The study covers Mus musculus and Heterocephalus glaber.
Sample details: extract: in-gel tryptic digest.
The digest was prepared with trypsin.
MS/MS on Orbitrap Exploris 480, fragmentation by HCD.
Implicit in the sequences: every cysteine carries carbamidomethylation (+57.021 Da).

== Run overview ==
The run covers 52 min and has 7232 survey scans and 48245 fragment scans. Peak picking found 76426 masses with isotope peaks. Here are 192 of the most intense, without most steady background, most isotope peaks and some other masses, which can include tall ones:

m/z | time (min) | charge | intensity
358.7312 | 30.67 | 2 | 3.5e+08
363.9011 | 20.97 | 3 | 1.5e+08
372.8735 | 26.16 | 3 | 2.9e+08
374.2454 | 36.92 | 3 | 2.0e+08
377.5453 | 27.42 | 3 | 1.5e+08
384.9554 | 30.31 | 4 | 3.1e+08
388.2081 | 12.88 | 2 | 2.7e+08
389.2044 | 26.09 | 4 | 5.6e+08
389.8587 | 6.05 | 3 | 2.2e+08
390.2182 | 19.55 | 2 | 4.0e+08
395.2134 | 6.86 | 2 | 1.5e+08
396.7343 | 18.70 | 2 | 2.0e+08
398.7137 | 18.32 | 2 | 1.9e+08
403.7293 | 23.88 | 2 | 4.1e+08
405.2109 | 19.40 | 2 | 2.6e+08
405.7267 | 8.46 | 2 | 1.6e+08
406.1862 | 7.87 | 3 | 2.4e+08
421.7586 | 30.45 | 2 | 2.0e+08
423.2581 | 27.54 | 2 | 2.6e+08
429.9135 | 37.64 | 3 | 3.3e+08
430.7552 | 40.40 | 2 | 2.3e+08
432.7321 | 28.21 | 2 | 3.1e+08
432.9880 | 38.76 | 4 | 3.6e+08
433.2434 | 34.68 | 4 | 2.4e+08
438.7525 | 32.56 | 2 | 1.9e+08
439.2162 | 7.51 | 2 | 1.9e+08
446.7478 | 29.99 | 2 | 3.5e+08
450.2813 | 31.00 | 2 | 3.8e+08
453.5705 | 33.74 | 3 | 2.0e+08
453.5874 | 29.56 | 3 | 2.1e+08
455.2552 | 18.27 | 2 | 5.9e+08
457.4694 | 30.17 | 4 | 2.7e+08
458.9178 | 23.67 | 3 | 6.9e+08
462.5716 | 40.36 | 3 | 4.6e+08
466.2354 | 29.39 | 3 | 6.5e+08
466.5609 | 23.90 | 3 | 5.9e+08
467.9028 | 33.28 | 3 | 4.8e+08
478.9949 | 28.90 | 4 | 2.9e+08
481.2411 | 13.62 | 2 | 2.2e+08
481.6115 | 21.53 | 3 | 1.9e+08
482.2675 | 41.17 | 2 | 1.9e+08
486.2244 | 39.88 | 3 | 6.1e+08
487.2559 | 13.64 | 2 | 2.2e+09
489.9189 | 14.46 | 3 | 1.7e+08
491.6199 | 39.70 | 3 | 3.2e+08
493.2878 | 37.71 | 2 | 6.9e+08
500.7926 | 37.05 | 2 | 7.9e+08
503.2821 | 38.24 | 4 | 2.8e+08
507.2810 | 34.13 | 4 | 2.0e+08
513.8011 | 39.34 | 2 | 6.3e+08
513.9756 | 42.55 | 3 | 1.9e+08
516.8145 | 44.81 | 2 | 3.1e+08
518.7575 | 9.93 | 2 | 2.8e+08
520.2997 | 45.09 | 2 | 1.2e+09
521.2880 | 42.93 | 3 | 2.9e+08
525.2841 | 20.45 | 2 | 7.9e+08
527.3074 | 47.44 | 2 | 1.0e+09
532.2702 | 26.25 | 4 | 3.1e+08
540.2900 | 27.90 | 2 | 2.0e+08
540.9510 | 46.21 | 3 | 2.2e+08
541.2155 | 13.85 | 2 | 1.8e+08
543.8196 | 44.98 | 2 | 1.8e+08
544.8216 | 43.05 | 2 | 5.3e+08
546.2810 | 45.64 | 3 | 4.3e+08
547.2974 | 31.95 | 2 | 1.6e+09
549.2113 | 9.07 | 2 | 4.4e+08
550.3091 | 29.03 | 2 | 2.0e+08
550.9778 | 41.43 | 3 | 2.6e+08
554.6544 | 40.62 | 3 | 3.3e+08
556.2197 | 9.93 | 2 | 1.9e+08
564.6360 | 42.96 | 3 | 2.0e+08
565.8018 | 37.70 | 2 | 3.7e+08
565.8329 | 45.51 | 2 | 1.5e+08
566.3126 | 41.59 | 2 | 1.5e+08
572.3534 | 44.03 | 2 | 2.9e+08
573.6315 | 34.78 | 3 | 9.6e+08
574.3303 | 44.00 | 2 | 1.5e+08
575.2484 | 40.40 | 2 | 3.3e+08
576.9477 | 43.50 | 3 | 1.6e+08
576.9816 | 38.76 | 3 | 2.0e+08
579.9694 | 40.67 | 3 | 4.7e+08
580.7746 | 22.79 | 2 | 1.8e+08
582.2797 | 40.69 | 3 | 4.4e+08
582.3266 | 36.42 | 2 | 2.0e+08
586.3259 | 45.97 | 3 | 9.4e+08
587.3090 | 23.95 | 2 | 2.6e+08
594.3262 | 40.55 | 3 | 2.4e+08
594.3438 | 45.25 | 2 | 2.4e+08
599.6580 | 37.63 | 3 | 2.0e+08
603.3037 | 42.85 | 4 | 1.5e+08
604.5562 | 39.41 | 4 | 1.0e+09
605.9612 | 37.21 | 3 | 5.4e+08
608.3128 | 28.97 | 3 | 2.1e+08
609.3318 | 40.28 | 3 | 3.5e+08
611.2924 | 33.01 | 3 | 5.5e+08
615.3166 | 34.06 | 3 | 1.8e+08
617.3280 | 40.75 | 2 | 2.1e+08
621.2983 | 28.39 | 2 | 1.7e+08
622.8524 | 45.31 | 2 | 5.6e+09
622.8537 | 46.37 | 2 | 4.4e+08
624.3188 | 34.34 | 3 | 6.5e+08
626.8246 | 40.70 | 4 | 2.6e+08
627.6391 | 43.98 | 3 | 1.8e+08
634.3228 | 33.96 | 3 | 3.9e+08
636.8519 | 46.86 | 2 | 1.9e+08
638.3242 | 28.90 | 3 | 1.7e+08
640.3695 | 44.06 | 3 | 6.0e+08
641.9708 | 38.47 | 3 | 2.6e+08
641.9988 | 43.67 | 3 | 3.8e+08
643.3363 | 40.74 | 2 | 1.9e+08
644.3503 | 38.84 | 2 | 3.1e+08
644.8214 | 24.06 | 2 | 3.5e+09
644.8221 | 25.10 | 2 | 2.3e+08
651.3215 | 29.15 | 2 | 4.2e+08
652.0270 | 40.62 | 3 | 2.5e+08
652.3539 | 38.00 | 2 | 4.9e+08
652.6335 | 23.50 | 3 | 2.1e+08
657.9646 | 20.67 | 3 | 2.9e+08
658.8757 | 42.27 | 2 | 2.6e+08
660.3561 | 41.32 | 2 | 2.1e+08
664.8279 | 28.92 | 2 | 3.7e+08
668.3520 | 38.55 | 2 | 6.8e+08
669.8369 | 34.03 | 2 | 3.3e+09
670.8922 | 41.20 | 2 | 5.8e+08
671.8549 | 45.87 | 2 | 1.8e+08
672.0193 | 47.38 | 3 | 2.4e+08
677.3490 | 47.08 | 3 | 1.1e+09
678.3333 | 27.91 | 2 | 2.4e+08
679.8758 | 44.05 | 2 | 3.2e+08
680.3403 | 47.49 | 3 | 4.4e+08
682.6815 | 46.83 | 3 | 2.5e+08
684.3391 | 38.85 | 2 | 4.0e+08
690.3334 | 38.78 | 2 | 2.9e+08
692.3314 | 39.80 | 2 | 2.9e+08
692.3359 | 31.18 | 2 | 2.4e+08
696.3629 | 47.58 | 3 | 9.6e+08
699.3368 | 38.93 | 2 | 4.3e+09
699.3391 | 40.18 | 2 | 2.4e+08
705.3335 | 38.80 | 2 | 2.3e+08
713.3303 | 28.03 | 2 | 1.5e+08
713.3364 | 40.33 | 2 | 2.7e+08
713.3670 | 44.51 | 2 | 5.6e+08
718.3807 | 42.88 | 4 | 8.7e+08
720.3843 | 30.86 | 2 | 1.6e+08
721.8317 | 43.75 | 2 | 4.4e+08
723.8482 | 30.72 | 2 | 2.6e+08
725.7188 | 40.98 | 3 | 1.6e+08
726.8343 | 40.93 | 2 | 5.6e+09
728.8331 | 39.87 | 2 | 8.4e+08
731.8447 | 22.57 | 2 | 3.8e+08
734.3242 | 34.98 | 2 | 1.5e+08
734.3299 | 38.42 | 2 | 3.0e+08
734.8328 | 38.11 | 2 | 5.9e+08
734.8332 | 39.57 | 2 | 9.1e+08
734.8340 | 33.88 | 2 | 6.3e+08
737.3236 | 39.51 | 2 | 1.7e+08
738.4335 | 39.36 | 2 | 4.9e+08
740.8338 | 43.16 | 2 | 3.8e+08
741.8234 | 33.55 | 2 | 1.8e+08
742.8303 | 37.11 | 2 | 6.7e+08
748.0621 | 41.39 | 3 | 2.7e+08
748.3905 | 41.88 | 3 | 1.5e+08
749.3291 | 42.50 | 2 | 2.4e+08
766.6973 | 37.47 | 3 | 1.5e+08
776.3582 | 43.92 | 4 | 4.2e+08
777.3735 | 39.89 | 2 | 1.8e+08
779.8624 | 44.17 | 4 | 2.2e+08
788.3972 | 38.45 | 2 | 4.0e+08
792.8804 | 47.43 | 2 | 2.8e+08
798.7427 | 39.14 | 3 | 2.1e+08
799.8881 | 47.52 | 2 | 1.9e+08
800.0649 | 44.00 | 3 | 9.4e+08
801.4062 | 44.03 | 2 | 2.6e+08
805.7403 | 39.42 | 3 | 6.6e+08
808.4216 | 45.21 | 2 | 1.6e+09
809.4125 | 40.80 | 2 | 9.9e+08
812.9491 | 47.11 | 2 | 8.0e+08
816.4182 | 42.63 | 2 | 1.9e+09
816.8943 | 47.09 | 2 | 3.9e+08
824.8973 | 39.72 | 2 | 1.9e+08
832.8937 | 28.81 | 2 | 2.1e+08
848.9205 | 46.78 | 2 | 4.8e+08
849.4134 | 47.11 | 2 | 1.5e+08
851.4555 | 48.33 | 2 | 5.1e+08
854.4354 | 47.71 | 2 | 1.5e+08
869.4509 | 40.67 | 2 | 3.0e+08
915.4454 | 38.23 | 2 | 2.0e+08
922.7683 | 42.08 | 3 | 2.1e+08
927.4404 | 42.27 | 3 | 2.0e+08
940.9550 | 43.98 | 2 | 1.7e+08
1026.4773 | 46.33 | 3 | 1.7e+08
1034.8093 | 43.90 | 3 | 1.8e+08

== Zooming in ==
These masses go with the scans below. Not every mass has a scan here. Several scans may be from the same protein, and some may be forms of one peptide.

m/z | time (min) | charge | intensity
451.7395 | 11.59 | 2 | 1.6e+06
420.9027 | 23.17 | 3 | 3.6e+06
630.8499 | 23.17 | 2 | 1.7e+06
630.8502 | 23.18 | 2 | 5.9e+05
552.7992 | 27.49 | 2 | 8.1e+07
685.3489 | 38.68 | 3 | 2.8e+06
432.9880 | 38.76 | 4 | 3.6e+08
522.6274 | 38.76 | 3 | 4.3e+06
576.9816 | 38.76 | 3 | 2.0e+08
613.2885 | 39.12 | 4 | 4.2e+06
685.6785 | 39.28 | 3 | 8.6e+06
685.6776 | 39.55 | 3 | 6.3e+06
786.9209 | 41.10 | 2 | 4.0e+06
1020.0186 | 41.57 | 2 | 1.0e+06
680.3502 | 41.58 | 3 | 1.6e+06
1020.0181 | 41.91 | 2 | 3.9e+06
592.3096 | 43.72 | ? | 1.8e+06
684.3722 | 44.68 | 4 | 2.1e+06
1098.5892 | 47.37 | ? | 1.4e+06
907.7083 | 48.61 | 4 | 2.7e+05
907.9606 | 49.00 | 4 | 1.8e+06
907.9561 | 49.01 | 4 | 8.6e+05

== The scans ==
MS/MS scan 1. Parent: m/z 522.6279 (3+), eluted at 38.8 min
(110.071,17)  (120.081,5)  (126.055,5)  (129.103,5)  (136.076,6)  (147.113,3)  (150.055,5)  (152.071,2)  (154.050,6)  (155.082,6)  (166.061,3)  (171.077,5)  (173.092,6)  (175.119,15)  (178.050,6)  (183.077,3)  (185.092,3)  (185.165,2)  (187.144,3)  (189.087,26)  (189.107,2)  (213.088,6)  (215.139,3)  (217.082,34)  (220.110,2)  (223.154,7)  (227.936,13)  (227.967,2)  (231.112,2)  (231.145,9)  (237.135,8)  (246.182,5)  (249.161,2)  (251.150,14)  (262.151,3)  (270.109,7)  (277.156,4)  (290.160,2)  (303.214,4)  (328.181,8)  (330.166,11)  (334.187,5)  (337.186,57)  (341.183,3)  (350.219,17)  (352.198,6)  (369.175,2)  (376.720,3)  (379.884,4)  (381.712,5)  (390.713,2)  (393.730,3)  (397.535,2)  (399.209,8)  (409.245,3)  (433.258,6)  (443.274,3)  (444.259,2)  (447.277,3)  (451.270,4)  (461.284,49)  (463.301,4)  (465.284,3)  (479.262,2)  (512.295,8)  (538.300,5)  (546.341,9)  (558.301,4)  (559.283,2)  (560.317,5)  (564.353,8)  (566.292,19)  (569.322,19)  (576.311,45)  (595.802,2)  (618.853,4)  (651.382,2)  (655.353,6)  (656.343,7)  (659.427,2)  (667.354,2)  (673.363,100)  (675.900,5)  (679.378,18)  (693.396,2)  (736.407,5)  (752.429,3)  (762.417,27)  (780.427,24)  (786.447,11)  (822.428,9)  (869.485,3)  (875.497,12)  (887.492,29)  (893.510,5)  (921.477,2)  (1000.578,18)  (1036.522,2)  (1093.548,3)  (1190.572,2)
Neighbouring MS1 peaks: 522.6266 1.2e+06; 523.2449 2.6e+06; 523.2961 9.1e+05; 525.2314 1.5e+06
Candidate: SEIVHLTLPDGTKR (confidence 0.99)
Labelled peaks:
110.071  H immonium
175.119  y1
185.092  internal PD-28
187.144  internal LT-28
189.087  a2
213.088  internal PD
215.139  internal LT
217.082  b2
223.154  internal HL-28
231.145  y4^2
237.135  internal VH
251.150  internal HL
270.109  internal PDG
303.214  y2
328.181  y6-18^2
330.166  b3
334.187  internal HLT-18
337.186  y6^2
350.219  internal IVH
352.198  internal HLT
381.712  b7-18^2
390.713  b7^2
393.730  y7^2
443.274  y4-18
451.270  internal VHLT
461.284  y4
463.301  internal IVHL
465.284  internal HLTL
479.262  internal EIVH
538.300  a5
558.301  y5-18
559.283  y5-17
560.317  y10-18^2
566.292  b5
569.322  y10^2
576.311  y5
618.853  y11^2
651.382  a6
655.353  y6-18
656.343  y6-17
673.363  y6
679.378  b6
752.429  a7
762.417  b7-18
780.427  b7
786.447  y7
869.485  y8-18
875.497  b8-18
887.492  y8
893.510  b8
1000.578  y9

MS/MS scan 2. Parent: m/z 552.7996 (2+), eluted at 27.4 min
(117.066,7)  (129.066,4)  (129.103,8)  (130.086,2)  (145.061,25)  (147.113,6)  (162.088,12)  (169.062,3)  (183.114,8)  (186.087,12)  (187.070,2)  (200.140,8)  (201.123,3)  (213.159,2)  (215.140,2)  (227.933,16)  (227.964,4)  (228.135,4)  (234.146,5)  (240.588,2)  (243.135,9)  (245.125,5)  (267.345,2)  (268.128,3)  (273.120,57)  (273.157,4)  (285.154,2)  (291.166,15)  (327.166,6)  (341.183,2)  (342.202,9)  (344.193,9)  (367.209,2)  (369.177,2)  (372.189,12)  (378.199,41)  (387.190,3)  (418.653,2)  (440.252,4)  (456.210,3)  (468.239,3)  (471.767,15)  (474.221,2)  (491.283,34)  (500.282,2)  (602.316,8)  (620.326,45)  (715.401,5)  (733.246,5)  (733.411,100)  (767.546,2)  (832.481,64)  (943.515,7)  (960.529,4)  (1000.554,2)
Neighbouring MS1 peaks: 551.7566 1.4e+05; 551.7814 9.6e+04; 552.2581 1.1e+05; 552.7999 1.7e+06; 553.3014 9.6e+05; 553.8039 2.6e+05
Candidate: SGQVLEISGSK (confidence 0.99)
Labelled peaks:
117.066  a2
129.103  y1-18
130.086  y1-17
145.061  b2
147.113  y1
183.114  internal IS-18
186.087  internal GQ
200.140  internal QV-28
201.123  internal IS
213.159  internal VL
215.140  internal LE-28
228.135  internal QV
234.146  y2
243.135  internal LE
245.125  a3
273.120  b3
273.157  y3-18
285.154  internal GQV
291.166  y3
342.202  internal VLE
344.193  a4
367.209  y7^2
372.189  b4
378.199  y4
387.190  internal EISG
471.767  y9-18^2
491.283  y5
500.282  y10-18^2
602.316  y6-18
620.326  y6
715.401  y7-18
733.411  y7
832.481  y8
943.515  y9-17
960.529  y9

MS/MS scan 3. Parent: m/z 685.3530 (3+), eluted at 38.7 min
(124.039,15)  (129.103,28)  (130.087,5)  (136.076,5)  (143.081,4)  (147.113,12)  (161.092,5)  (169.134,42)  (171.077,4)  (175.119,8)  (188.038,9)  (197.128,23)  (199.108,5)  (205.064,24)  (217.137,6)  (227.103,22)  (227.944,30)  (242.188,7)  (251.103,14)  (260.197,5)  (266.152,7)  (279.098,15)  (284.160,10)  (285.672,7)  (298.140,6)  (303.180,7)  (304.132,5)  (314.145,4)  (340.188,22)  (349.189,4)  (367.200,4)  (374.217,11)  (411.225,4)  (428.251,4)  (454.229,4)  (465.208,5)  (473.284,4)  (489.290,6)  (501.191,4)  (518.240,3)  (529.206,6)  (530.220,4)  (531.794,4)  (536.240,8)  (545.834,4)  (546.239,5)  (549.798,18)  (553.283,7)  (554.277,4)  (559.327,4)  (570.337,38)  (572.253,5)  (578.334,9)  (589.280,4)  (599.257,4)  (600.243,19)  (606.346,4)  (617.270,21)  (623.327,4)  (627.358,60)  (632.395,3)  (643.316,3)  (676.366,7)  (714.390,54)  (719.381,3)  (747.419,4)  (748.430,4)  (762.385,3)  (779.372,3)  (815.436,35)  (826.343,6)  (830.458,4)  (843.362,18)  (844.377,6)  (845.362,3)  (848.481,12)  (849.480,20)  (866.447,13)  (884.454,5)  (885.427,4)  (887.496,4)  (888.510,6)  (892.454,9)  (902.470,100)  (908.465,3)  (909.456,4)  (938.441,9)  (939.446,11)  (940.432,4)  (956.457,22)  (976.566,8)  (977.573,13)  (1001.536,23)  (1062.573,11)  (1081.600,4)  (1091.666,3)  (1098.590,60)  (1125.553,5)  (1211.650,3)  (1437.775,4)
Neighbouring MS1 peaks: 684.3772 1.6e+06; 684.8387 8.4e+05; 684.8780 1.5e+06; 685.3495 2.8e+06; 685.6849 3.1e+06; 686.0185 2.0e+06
Candidate: GM(+15.99)VNGAAPELPVSTSGPVAGAR (confidence 0.99)
Labelled peaks:
143.081  internal AA
169.134  internal PV-28
175.119  y1
197.128  internal PV
199.108  internal PE-28
205.064  b2
227.103  internal PE
266.152  internal PVS-18
284.160  internal PVS
285.672  y6^2
298.140  internal APE
303.180  y3
304.132  b3
314.145  internal NGAA
340.188  internal PEL
349.189  y8-17^2
374.217  y4
411.225  internal APEL
473.284  y5
518.240  a6
529.206  b6-17
546.239  b6
549.798  y12^2
570.337  y6
589.280  a7
599.257  b7-18
600.243  b7-17
606.346  y13^2
617.270  b7
627.358  y7
714.390  y8
719.381  y15^2
779.372  b9-64
815.436  y9
826.343  b9-17
843.362  b9
884.454  y10-18
892.454  b10-64
902.470  y10
938.441  b10-18
939.446  b10-18 M+1
956.457  b10
1001.536  y11
1098.590  y12
1437.775  y15

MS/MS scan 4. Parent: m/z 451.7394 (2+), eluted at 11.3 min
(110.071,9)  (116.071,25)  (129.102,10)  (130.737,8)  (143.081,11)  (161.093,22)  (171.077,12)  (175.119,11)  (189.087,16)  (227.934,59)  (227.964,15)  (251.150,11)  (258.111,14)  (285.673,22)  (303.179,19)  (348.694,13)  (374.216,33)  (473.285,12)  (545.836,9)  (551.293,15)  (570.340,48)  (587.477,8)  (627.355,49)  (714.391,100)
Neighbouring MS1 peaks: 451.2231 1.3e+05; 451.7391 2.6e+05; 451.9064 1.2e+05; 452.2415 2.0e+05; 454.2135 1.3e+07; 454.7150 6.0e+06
Compared with scan 3, this peptide measures about 1151.57 Da lighter. The peaks in common include that scan's y1, y3, y4, y5, y6, y6^2, y7 and y8.
Candidate: STSGPVAGAR (confidence 0.99)
Labelled peaks:
161.093  a2
171.077  b2-18
175.119  y1
189.087  b2
258.111  b3-18
285.673  y6^2
303.179  y3
348.694  y8-18^2
374.216  y4
473.285  y5
570.340  y6
627.355  y7
714.391  y8

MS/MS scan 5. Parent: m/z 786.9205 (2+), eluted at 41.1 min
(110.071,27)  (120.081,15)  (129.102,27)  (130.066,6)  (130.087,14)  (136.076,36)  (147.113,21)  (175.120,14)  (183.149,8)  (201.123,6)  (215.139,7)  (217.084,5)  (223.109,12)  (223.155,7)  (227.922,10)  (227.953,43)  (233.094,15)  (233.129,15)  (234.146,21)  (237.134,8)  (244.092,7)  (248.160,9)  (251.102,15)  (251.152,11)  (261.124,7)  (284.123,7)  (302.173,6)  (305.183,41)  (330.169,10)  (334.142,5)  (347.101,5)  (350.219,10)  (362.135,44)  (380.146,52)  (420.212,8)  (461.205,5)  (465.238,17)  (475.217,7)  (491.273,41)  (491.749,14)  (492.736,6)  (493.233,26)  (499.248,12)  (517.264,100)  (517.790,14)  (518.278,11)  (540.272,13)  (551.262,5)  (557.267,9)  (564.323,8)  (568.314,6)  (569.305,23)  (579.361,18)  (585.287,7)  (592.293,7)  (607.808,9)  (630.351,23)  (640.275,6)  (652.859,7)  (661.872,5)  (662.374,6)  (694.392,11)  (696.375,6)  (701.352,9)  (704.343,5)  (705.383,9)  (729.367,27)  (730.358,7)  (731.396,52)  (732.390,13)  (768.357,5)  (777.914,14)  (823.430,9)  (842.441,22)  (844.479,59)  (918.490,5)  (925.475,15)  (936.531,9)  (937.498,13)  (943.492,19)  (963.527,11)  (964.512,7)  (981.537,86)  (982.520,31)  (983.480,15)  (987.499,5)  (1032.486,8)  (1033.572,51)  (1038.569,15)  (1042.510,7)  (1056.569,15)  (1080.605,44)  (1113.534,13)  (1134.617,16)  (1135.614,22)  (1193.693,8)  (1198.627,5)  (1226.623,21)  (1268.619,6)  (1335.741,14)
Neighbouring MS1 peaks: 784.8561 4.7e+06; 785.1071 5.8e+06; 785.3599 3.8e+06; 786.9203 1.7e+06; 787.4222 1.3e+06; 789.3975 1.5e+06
Candidate: YSEIVHLTLPDGTK (confidence 0.99)
Labelled peaks:
110.071  H immonium
129.102  y1-18
130.087  y1-17
136.076  Y immonium
147.113  y1
215.139  internal LT
217.084  internal SE
223.109  a2
223.155  internal HL-28
233.094  b2-18
237.134  internal VH
248.160  y2
251.102  b2
251.152  internal HL
305.183  y3
330.169  internal SEI
350.219  internal IVH
362.135  b3-18
380.146  b3
420.212  y4
465.238  a4
475.217  b4-18
491.273  y9^2
493.233  b4
499.248  y5-18
517.264  y5
568.314  b10-18^2
592.293  b5
630.351  y6
652.859  y12-18^2
661.872  y12^2
662.374  y12^2 M+1
696.375  y13-18^2
705.383  y13^2
729.367  b6
731.396  y7
777.914  precursor-18^2
842.441  b7
844.479  y8
925.475  b8-18
943.492  b8
963.527  y9-18
964.512  y9-17
981.537  y9
1038.569  b9-18
1056.569  b9
1080.605  y10
1135.614  b10-18
1193.693  y11

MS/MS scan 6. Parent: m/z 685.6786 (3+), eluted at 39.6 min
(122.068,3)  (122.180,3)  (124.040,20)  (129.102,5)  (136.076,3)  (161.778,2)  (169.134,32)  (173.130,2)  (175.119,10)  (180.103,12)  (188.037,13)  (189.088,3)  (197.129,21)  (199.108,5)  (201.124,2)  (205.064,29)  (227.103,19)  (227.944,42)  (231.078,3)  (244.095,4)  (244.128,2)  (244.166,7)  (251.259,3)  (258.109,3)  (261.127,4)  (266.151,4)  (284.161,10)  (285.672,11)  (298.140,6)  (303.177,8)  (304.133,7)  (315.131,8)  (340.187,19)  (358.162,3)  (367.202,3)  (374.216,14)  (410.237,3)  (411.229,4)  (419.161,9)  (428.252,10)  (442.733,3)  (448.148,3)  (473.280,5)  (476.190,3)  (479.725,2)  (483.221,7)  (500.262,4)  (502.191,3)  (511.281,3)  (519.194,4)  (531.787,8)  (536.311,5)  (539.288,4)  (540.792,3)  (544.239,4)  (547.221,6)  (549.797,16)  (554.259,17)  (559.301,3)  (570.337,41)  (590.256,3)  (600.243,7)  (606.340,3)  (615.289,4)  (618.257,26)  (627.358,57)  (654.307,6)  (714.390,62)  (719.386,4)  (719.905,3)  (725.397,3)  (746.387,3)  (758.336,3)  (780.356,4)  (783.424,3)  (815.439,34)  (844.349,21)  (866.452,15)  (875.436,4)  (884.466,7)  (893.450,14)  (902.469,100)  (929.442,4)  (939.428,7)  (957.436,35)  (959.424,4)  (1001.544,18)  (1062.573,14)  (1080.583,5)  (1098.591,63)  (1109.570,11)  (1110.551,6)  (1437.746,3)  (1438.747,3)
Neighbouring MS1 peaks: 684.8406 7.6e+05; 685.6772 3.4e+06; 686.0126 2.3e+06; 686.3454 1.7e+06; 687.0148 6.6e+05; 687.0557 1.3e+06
Compared with scan 3, this peptide measures about 0.98 Da heavier. Recurring here: scan 3's y8, y9, y10, y11, y12, y12^2, y13^2 and y15^2. Moved by the same mass: scan 3's b6 to 547.221, b7 to 618.257, b9 to 844.349, b10 to 957.436.
Candidate: GM(+15.99)VN(+0.98)GAAPELPVSTSGPVAGAR (confidence 0.99)
Labelled peaks:
169.134  internal PV-28
175.119  y1
189.088  internal ST
197.129  internal PV
199.108  internal PE-28
205.064  b2
227.103  internal PE
244.095  internal N(+0.98)GA
266.151  internal PVS-18
284.161  internal PVS
285.672  y6^2
298.140  internal APE
303.177  y3
304.133  b3
315.131  internal N(+0.98)GAA
340.187  internal PEL
374.216  y4
419.161  b4
442.733  y10-18^2
473.280  y5
483.221  b6-64
536.311  internal PELPV
540.792  y12-18^2
547.221  b6
549.797  y12^2
554.259  b7-64
570.337  y6
600.243  b7-18
606.340  y13^2
618.257  b7
627.358  y7
714.390  y8
719.386  y15^2
746.387  y16-17^2
780.356  b9-64
815.439  y9
844.349  b9
884.466  y10-18
902.469  y10
929.442  a10
939.428  b10-18
957.436  b10
1001.544  y11
1080.583  y12-18
1098.591  y12

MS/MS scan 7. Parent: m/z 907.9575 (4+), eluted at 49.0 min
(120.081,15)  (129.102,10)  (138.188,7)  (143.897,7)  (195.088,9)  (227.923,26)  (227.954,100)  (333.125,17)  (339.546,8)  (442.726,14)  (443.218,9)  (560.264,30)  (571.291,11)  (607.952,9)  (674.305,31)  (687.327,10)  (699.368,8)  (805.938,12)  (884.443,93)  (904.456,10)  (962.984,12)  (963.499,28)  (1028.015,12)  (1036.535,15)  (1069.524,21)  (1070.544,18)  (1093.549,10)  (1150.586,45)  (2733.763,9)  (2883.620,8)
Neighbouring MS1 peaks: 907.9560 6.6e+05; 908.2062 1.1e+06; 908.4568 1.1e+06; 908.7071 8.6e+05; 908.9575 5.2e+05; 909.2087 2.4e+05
Candidate: VFN(+0.98)GSGKPIDRGPAVLAEDFLDIM(+15.99)GQPINPQCR (confidence 0.75)
Labelled peaks:
120.081  F immonium
333.125  internal M(+15.99)GQ
442.726  y7^2
560.264  y4
674.305  y5
699.368  b14^2
884.443  y7
1028.015  b20-17^2
1036.535  b20^2
1069.524  y9
1150.586  b22^2

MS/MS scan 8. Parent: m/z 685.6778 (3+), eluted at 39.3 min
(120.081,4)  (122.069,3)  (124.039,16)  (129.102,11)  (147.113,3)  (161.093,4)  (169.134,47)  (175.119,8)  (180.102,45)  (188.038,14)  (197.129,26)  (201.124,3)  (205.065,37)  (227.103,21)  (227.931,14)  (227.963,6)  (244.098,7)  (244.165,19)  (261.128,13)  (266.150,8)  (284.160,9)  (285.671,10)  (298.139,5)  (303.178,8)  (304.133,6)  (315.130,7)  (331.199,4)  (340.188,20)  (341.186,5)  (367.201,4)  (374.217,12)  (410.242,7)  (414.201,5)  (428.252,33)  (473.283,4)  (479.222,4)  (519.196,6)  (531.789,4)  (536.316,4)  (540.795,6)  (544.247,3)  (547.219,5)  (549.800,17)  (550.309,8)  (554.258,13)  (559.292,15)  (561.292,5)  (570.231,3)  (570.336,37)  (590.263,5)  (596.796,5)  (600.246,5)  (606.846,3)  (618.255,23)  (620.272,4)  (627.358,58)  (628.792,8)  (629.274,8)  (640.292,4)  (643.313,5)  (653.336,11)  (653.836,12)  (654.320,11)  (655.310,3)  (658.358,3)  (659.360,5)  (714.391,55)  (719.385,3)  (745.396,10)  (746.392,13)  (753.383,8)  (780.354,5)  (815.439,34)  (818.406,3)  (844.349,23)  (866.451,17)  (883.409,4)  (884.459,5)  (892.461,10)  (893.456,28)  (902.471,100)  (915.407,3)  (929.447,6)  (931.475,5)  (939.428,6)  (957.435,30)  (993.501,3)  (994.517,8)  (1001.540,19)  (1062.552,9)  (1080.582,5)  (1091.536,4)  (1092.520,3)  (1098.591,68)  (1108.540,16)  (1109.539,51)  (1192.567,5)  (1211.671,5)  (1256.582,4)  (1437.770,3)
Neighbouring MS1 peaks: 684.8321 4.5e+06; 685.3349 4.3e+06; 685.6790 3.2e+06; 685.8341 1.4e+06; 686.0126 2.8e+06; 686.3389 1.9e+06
Same precursor as scan 6 and at about the same time. The peaks in common include that scan's y7, y8, y9, y10, y11, y12, y12^2 and y15^2.
Candidate: GM(+15.99)VN(+0.98)GAAPELPVSTSGPVAGAR (confidence 0.95)
Labelled peaks:
169.134  internal PV-28
175.119  y1
197.129  internal PV
205.065  b2
227.103  internal PE
266.150  internal PVS-18
284.160  internal PVS
285.671  y6^2
298.139  internal APE
303.178  y3
304.133  b3
315.130  internal N(+0.98)GAA
340.188  internal PEL
374.217  y4
473.283  y5
540.795  y12-18^2
547.219  b6
549.800  y12^2
554.258  b7-64
570.336  y6
590.263  a7
600.246  b7-18
618.255  b7
627.358  y7
714.391  y8
719.385  y15^2
746.392  y16-17^2
780.354  b9-64
815.439  y9
844.349  b9
884.459  y10-18
902.471  y10
929.447  a10
939.428  b10-18
957.435  b10
1001.540  y11
1080.582  y12-18
1098.591  y12
1211.671  y13
1437.770  y15

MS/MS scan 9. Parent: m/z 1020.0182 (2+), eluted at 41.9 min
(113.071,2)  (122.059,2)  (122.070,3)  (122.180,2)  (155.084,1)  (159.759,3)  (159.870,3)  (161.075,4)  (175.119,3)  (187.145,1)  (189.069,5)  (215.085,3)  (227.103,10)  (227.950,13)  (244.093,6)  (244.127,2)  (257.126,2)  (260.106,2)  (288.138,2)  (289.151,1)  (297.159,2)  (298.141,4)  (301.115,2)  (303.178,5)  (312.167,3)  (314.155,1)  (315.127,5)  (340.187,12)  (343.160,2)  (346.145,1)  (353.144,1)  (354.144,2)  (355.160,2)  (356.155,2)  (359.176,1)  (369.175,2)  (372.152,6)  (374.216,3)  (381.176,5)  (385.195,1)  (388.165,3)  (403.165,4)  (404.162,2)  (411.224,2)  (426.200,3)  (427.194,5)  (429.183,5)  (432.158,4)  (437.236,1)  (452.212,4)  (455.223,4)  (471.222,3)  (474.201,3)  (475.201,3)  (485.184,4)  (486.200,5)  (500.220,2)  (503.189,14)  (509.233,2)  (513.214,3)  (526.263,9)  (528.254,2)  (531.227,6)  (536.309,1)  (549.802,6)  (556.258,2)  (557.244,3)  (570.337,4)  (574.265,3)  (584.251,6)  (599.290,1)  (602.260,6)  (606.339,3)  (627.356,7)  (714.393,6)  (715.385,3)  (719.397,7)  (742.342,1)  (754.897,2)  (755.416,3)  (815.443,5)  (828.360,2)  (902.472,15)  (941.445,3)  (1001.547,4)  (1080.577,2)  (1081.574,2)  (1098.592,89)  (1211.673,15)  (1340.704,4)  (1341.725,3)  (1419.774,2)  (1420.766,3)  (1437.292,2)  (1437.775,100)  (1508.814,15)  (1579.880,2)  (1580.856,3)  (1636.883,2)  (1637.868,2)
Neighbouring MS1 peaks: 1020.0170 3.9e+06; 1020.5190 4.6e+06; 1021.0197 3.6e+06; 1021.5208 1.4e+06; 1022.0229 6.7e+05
Compared with scan 8, this peptide measures about 15.99 Da lighter. Shared peaks include scan 8's y9, y10, y11, y12, y12^2, y13, y15 and y15^2. Shifted by that mass: scan 8's b2 to 189.069, b3 to 288.138, b6 to 531.227, b7 to 602.260, b9 to 828.360.
Candidate: GMVN(+0.98)GAAPELPVSTSGPVAGAR (confidence 0.99)
Labelled peaks:
155.084  internal GP
161.075  a2
175.119  y1
189.069  b2
227.103  internal PE
244.093  internal N(+0.98)GA
288.138  b3
297.159  internal GAAP
298.141  internal APE
303.178  y3
340.187  internal PEL
343.160  internal VN(+0.98)GA
346.145  internal MVN(+0.98)
369.175  internal AAPE
374.216  y4
403.165  b4
411.224  internal APEL
513.214  b6-18
531.227  b6
536.309  internal PELPV
549.802  y12^2
570.337  y6
574.265  a7
584.251  b7-18
602.260  b7
606.339  y13^2
627.356  y7
714.393  y8
719.397  y15^2
754.897  y16^2
815.443  y9
828.360  b9
902.472  y10
941.445  b10
1001.547  y11
1080.577  y12-18
1081.574  y12-17
1098.592  y12
1211.673  y13
1340.704  y14
1419.774  y15-18
1420.766  y15-17
1437.775  y15
1508.814  y16
1636.883  y18

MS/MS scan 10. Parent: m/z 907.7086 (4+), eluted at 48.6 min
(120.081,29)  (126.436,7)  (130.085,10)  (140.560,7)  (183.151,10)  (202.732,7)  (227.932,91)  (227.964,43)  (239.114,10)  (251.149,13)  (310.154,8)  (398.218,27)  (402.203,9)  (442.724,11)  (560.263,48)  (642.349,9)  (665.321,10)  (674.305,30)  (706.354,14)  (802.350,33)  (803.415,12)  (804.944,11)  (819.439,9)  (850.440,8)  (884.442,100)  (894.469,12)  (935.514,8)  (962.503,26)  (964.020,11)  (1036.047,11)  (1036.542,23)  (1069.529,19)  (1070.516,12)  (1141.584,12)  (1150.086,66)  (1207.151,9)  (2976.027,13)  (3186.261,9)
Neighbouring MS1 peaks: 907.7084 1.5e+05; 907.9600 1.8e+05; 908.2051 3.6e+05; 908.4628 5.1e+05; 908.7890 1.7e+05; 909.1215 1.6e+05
Candidate: VFNGSGKPIDRGPAVLAEDFLDIM(+15.99)GQPINPQCR (confidence 0.90)
Labelled peaks:
120.081  F immonium
442.724  y7^2
560.263  y4
665.321  y11^2
674.305  y5
804.944  b16^2
884.442  y7
962.503  b19^2
1036.047  b20^2
1036.542  b20^2 M+1
1069.529  y9
1141.584  b22-17^2
1150.086  b22^2

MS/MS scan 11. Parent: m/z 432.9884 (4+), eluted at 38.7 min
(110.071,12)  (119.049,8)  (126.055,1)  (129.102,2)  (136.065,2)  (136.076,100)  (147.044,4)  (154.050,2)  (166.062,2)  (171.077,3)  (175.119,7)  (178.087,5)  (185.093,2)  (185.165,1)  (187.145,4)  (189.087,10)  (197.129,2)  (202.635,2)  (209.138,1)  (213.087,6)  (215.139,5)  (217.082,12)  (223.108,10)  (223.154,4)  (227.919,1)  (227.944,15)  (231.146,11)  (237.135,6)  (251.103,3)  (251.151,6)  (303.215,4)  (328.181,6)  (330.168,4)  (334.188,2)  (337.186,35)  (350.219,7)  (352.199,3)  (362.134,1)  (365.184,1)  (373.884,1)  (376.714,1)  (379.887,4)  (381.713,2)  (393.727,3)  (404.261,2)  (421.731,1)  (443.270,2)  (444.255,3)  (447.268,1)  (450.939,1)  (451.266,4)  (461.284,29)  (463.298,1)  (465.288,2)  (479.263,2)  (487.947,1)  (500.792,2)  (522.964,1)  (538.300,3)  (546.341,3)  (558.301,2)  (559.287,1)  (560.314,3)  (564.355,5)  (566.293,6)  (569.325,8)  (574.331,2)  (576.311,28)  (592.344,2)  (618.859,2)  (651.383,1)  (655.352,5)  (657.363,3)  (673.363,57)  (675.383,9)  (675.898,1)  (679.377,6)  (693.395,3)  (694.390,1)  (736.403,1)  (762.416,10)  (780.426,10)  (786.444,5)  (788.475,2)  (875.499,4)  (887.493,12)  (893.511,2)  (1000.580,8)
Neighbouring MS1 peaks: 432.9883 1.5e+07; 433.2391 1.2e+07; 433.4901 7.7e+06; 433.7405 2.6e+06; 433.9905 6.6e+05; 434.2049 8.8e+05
Compared with scan 5, this peptide measures about 156.10 Da heavier. Recurring here: scan 5's b2. Shifted by that mass: scan 5's y1 to 303.215 (y2 here), y2 to 404.261 (y3 here), y3 to 461.284 (y4 here), y4 to 576.311 (y5 here), y5 to 673.363 (y6 here).
Candidate: YSEIVHLTLPDGTKR (confidence 0.99)
Labelled peaks:
110.071  H immonium
136.076  Y immonium
175.119  y1
185.093  internal PD-28
187.145  internal LT-28
189.087  internal SE-28
197.129  internal LT-18
202.635  y3^2
213.087  internal PD
215.139  internal LT
217.082  internal SE
223.108  a2
223.154  internal HL-28
231.146  y4^2
237.135  internal VH
251.103  b2
251.151  internal HL
303.215  y2
328.181  y6-18^2
330.168  internal SEI
334.188  internal HLT-18
337.186  y6^2
350.219  internal IVH
352.199  internal HLT
362.134  b3-18
365.184  b6^2
379.887  y10^3
393.727  y7^2
404.261  y3
421.731  b7^2
443.270  y4-18
444.255  y8^2
451.266  internal VHLT
461.284  y4
479.263  internal EIVH
500.792  y9^2
558.301  y5-18
559.287  y5-17
560.314  y10-18^2
569.325  y10^2
576.311  y5
618.859  y11^2
655.352  y6-18
673.363  y6
786.444  y7
887.493  y8
1000.580  y9

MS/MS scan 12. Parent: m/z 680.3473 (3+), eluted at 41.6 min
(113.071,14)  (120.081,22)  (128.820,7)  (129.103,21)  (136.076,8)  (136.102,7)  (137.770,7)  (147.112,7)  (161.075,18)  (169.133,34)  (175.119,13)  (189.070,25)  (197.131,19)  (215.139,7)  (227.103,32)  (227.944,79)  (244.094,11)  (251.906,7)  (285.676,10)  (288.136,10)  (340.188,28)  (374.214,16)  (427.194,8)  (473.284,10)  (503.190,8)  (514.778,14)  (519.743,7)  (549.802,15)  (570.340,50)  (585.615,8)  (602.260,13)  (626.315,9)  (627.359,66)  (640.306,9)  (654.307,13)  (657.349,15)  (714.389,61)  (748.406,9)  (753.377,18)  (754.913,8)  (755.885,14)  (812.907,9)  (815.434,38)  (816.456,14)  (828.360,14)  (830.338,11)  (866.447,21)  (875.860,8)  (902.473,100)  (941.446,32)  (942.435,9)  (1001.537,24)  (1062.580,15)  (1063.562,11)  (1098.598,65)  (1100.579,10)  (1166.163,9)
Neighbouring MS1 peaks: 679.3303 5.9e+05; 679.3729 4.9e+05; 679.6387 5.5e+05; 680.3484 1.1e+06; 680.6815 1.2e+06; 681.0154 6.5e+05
Same neutral mass as scan 9, in a different charge state and at about the same time. The peaks in common include scan 9's y7, y8, y9, y10, y11, y12, y12^2 and y16^2.
Candidate: GMVN(+0.98)GAAPELPVSTSGPVAGAR (confidence 0.95)
Labelled peaks:
161.075  a2
169.133  internal PV-28
175.119  y1
189.070  b2
197.131  internal PV
227.103  internal PE
244.094  internal N(+0.98)GA
285.676  y6^2
288.136  b3
340.188  internal PEL
374.214  y4
473.284  y5
549.802  y12^2
570.340  y6
602.260  b7
627.359  y7
714.389  y8
754.913  y16^2
815.434  y9
828.360  b9
902.473  y10
941.446  b10
1001.537  y11
1098.598  y12

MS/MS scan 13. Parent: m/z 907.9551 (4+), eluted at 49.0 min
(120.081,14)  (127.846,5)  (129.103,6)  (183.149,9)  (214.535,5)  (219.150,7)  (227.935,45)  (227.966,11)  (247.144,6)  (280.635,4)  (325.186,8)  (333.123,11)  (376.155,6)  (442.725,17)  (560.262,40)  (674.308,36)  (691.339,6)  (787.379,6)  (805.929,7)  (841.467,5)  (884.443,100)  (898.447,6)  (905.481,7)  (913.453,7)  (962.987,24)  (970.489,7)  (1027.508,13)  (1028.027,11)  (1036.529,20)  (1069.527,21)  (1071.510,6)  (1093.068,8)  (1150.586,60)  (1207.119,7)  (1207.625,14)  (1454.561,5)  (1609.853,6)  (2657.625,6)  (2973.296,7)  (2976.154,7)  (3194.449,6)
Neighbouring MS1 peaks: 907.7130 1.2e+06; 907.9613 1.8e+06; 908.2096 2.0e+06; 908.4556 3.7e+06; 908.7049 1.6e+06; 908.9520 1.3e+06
Relative to scan 10, this peptide measures about 0.99 Da heavier. The peaks in common include that scan's y4, y5, y7, y7^2 and y9. Moved by the same mass, divided by the ion's charge: that scan's b19^2 to 962.987, b20^2 to 1036.529, b22^2 to 1150.586.
Candidate: VFN(+0.98)GSGKPIDRGPAVLAEDFLDIM(+15.99)GQPINPQCR (confidence 0.80)
Labelled peaks:
120.081  F immonium
219.150  a2
247.144  b2
280.635  y4^2
325.186  internal PIN
333.123  internal M(+15.99)GQ
376.155  internal DIM(+15.99)
442.725  y7^2
560.262  y4
674.308  y5
691.339  b7
787.379  y6
884.443  y7
905.481  b18^2
962.987  b19^2
1028.027  b20-17^2
1036.529  b20^2
1069.527  y9
1093.068  b21^2
1150.586  b22^2
1207.119  b23^2
1207.625  b23^2 M+1
1609.853  b16

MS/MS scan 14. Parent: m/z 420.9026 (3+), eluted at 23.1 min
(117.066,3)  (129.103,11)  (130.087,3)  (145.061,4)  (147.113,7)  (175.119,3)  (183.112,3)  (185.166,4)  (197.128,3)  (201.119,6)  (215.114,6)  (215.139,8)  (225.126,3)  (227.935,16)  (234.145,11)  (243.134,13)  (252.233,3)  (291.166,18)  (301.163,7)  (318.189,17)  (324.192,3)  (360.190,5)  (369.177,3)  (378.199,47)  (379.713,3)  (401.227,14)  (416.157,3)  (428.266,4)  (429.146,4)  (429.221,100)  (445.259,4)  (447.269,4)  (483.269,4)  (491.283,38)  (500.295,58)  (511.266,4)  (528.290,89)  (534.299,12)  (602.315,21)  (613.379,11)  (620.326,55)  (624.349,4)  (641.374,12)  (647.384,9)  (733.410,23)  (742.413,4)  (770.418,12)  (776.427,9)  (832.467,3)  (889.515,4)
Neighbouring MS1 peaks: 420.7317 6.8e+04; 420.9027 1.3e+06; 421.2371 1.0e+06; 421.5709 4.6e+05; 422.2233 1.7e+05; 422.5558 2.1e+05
Relative to scan 2, this peptide measures about 156.10 Da heavier. Shared peaks include that scan's y1, y2, y3, y4, y5, y6 and y7. Moved by the same mass: that scan's b2 to 301.163 (b3 here), b3 to 429.221 (b4 here), b4 to 528.290 (b5 here).
Candidate: RSGQVLEISGSK (confidence 0.99)
Labelled peaks:
117.066  internal SG-28
129.103  y1-18
130.087  y1-17
145.061  internal SG
147.113  y1
215.114  b4^2
215.139  internal LE-28
234.145  y2
243.134  internal LE
291.166  y3
301.163  b3
360.190  y4-18
378.199  y4
401.227  a4
429.221  b4
491.283  y5
500.295  a5
511.266  b5-17
528.290  b5
602.315  y6-18
613.379  a6
620.326  y6
624.349  b6-17
641.374  b6
733.410  y7
770.418  b7

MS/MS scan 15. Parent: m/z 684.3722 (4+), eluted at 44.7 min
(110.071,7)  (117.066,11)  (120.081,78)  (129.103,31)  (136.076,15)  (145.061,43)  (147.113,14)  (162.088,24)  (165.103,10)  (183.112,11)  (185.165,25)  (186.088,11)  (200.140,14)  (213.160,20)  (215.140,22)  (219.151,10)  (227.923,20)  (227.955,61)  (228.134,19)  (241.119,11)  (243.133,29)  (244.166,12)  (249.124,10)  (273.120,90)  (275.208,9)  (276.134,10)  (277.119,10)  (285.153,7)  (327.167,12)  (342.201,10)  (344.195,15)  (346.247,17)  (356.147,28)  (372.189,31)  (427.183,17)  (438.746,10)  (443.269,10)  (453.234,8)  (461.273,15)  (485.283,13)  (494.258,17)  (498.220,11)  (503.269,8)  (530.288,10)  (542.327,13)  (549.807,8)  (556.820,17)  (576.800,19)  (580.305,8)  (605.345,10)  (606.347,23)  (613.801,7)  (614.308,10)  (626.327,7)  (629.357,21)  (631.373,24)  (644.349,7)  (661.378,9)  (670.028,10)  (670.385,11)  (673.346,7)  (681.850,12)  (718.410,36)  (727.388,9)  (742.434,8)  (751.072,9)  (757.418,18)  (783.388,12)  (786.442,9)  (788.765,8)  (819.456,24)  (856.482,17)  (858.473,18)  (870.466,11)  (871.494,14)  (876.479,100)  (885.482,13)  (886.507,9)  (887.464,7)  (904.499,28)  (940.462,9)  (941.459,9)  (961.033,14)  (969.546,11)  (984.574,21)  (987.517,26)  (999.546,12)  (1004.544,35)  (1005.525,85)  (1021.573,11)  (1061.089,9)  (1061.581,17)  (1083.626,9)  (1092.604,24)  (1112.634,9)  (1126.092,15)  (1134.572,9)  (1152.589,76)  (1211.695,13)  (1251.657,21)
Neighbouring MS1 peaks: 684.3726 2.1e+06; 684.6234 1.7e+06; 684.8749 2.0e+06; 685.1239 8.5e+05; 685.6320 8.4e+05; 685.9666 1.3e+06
Relative to scan 2, this peptide measures about 1629.88 Da heavier. Recurring here: that scan's b2, b3, b4 and y1.
Candidate: SGQVLEISGSKAVVQVFEGTSGIDAKK (confidence 0.99)
Labelled peaks:
117.066  a2
120.081  F immonium
129.103  y1-18
145.061  b2
147.113  y1
185.165  internal VL-28
186.088  internal GQ
200.140  internal KA
213.160  internal VL
215.140  internal LE-28
228.134  internal QV
243.133  internal LE
249.124  internal FE-28
273.120  b3
275.208  y2
277.119  internal FE
342.201  internal VLE
344.195  a4
346.247  y3
372.189  b4
438.746  y9^2
443.269  y4-18
461.273  y4
494.258  y10-18^2
503.269  y10^2
576.800  y11^2
614.308  b6
626.327  y12^2
631.373  y6
670.028  y20^3
681.850  y13-17^2
718.410  y7
819.456  y8
856.482  b17-18^2
858.473  y9-18
876.479  y9
940.462  b10-18
941.459  b10-17
961.033  y19^2
987.517  y10-18
1004.544  y20^2
1005.525  y10
1061.089  y21^2
1134.572  y11-18
1152.589  y11
1251.657  y12

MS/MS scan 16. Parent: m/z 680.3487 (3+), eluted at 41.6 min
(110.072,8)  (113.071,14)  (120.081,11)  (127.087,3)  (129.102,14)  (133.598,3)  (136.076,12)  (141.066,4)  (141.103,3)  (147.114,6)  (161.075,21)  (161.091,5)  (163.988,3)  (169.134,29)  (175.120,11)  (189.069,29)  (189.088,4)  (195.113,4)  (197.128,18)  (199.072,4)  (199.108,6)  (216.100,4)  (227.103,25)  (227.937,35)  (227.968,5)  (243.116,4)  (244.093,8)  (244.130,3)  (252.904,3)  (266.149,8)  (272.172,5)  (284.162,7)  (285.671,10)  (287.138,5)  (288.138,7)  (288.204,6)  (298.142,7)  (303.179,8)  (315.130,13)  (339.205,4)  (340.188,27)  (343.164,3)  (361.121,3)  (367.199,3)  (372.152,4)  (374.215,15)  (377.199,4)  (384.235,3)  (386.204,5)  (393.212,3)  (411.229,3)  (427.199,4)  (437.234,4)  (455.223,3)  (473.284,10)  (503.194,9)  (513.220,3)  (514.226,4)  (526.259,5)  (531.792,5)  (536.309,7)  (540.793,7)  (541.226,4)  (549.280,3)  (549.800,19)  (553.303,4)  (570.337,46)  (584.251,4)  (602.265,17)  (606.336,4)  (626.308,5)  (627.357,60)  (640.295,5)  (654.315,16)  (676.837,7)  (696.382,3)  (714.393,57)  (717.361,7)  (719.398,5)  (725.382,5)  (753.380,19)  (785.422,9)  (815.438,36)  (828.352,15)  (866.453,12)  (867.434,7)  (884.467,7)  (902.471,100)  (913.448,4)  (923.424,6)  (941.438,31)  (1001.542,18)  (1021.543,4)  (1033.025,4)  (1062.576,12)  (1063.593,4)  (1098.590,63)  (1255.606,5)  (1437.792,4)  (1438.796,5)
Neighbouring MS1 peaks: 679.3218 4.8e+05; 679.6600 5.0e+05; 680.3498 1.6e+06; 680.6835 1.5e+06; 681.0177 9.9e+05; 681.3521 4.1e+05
The same neutral mass as scan 9, at another charge and at about the same time. Recurring here: scan 9's y9, y10, y11, y12, y12^2, y13^2, y15 and y15^2.
Candidate: GMVN(+0.98)GAAPELPVSTSGPVAGAR (confidence 0.95)
Labelled peaks:
161.075  a2
161.091  internal ST-28
169.134  internal PV-28
175.120  y1
189.069  b2
189.088  internal ST
197.128  internal PV
199.108  internal PE-28
227.103  internal PE
244.093  internal N(+0.98)GA
266.149  internal PVS-18
284.162  internal PVS
285.671  y6^2
288.138  b3
298.142  internal APE
303.179  y3
315.130  internal N(+0.98)GAA
340.188  internal PEL
343.164  internal VN(+0.98)GA
374.215  y4
473.284  y5
513.220  b6-18
536.309  internal PELPV
540.793  y12-18^2
549.800  y12^2
553.303  y6-17
570.337  y6
584.251  b7-18
602.265  b7
606.336  y13^2
627.357  y7
696.382  y8-18
714.393  y8
719.398  y15^2
815.438  y9
828.352  b9
867.434  y19-18^2
884.467  y10-18
902.471  y10
913.448  a10
923.424  b10-18
941.438  b10
1001.542  y11
1098.590  y12
1437.792  y15
1438.796  y15 M+1

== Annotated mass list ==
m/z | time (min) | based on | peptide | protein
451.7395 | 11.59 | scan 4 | STSGPVAGAR | ATP6V1B2
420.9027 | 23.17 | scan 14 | RSGQVLEISGSK | ATP6V1B2
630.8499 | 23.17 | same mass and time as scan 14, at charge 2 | RSGQVLEISGSK | ATP6V1B2
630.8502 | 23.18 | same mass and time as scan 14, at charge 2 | RSGQVLEISGSK | ATP6V1B2
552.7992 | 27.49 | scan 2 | SGQVLEISGSK | ATP6V1B2
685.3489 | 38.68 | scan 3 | GM(+15.99)VNGAAPELPVSTSGPVAGAR | ATP6V1B2
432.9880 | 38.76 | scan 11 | YSEIVHLTLPDGTKR | ATP6V1B2
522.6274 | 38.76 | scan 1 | SEIVHLTLPDGTKR | ATP6V1B2
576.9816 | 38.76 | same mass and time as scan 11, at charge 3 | YSEIVHLTLPDGTKR | ATP6V1B2
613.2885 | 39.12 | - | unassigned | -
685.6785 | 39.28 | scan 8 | GM(+15.99)VN(+0.98)GAAPELPVSTSGPVAGAR | ATP6V1B2
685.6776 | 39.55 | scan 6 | GM(+15.99)VN(+0.98)GAAPELPVSTSGPVAGAR | ATP6V1B2
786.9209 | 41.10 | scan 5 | YSEIVHLTLPDGTK | ATP6V1B2
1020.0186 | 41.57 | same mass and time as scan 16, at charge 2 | GMVN(+0.98)GAAPELPVSTSGPVAGAR | ATP6V1B2
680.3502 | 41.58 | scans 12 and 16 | GMVN(+0.98)GAAPELPVSTSGPVAGAR | ATP6V1B2
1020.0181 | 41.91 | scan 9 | GMVN(+0.98)GAAPELPVSTSGPVAGAR | ATP6V1B2
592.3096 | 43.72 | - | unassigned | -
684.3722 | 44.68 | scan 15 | SGQVLEISGSKAVVQVFEGTSGIDAKK | ATP6V1B2
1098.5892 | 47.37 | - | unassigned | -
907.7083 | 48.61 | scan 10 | VFNGSGKPIDRGPAVLAEDFLDIM(+15.99)GQPINPQCR | ATP6V1B2
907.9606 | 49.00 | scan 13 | VFN(+0.98)GSGKPIDRGPAVLAEDFLDIM(+15.99)GQPINPQCR (uncertain) | ATP6V1B2, if the peptide is right
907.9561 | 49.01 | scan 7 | VFN(+0.98)GSGKPIDRGPAVLAEDFLDIM(+15.99)GQPINPQCR (uncertain) | ATP6V1B2, if the peptide is right

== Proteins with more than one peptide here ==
- Scans 1, 2, 3, 4, 5, 6, 8, 9, 10, 11, 12, 14, 15 and 16: 9 peptides of Vacuolar proton pump subunit B (ATP6V1B2, A0A0P6J7H9, Heterocephalus glaber). These scans cover residues 8-29, 68-109 and 131-163 of its 511 residues. Scans 7 and 13 may belong here too.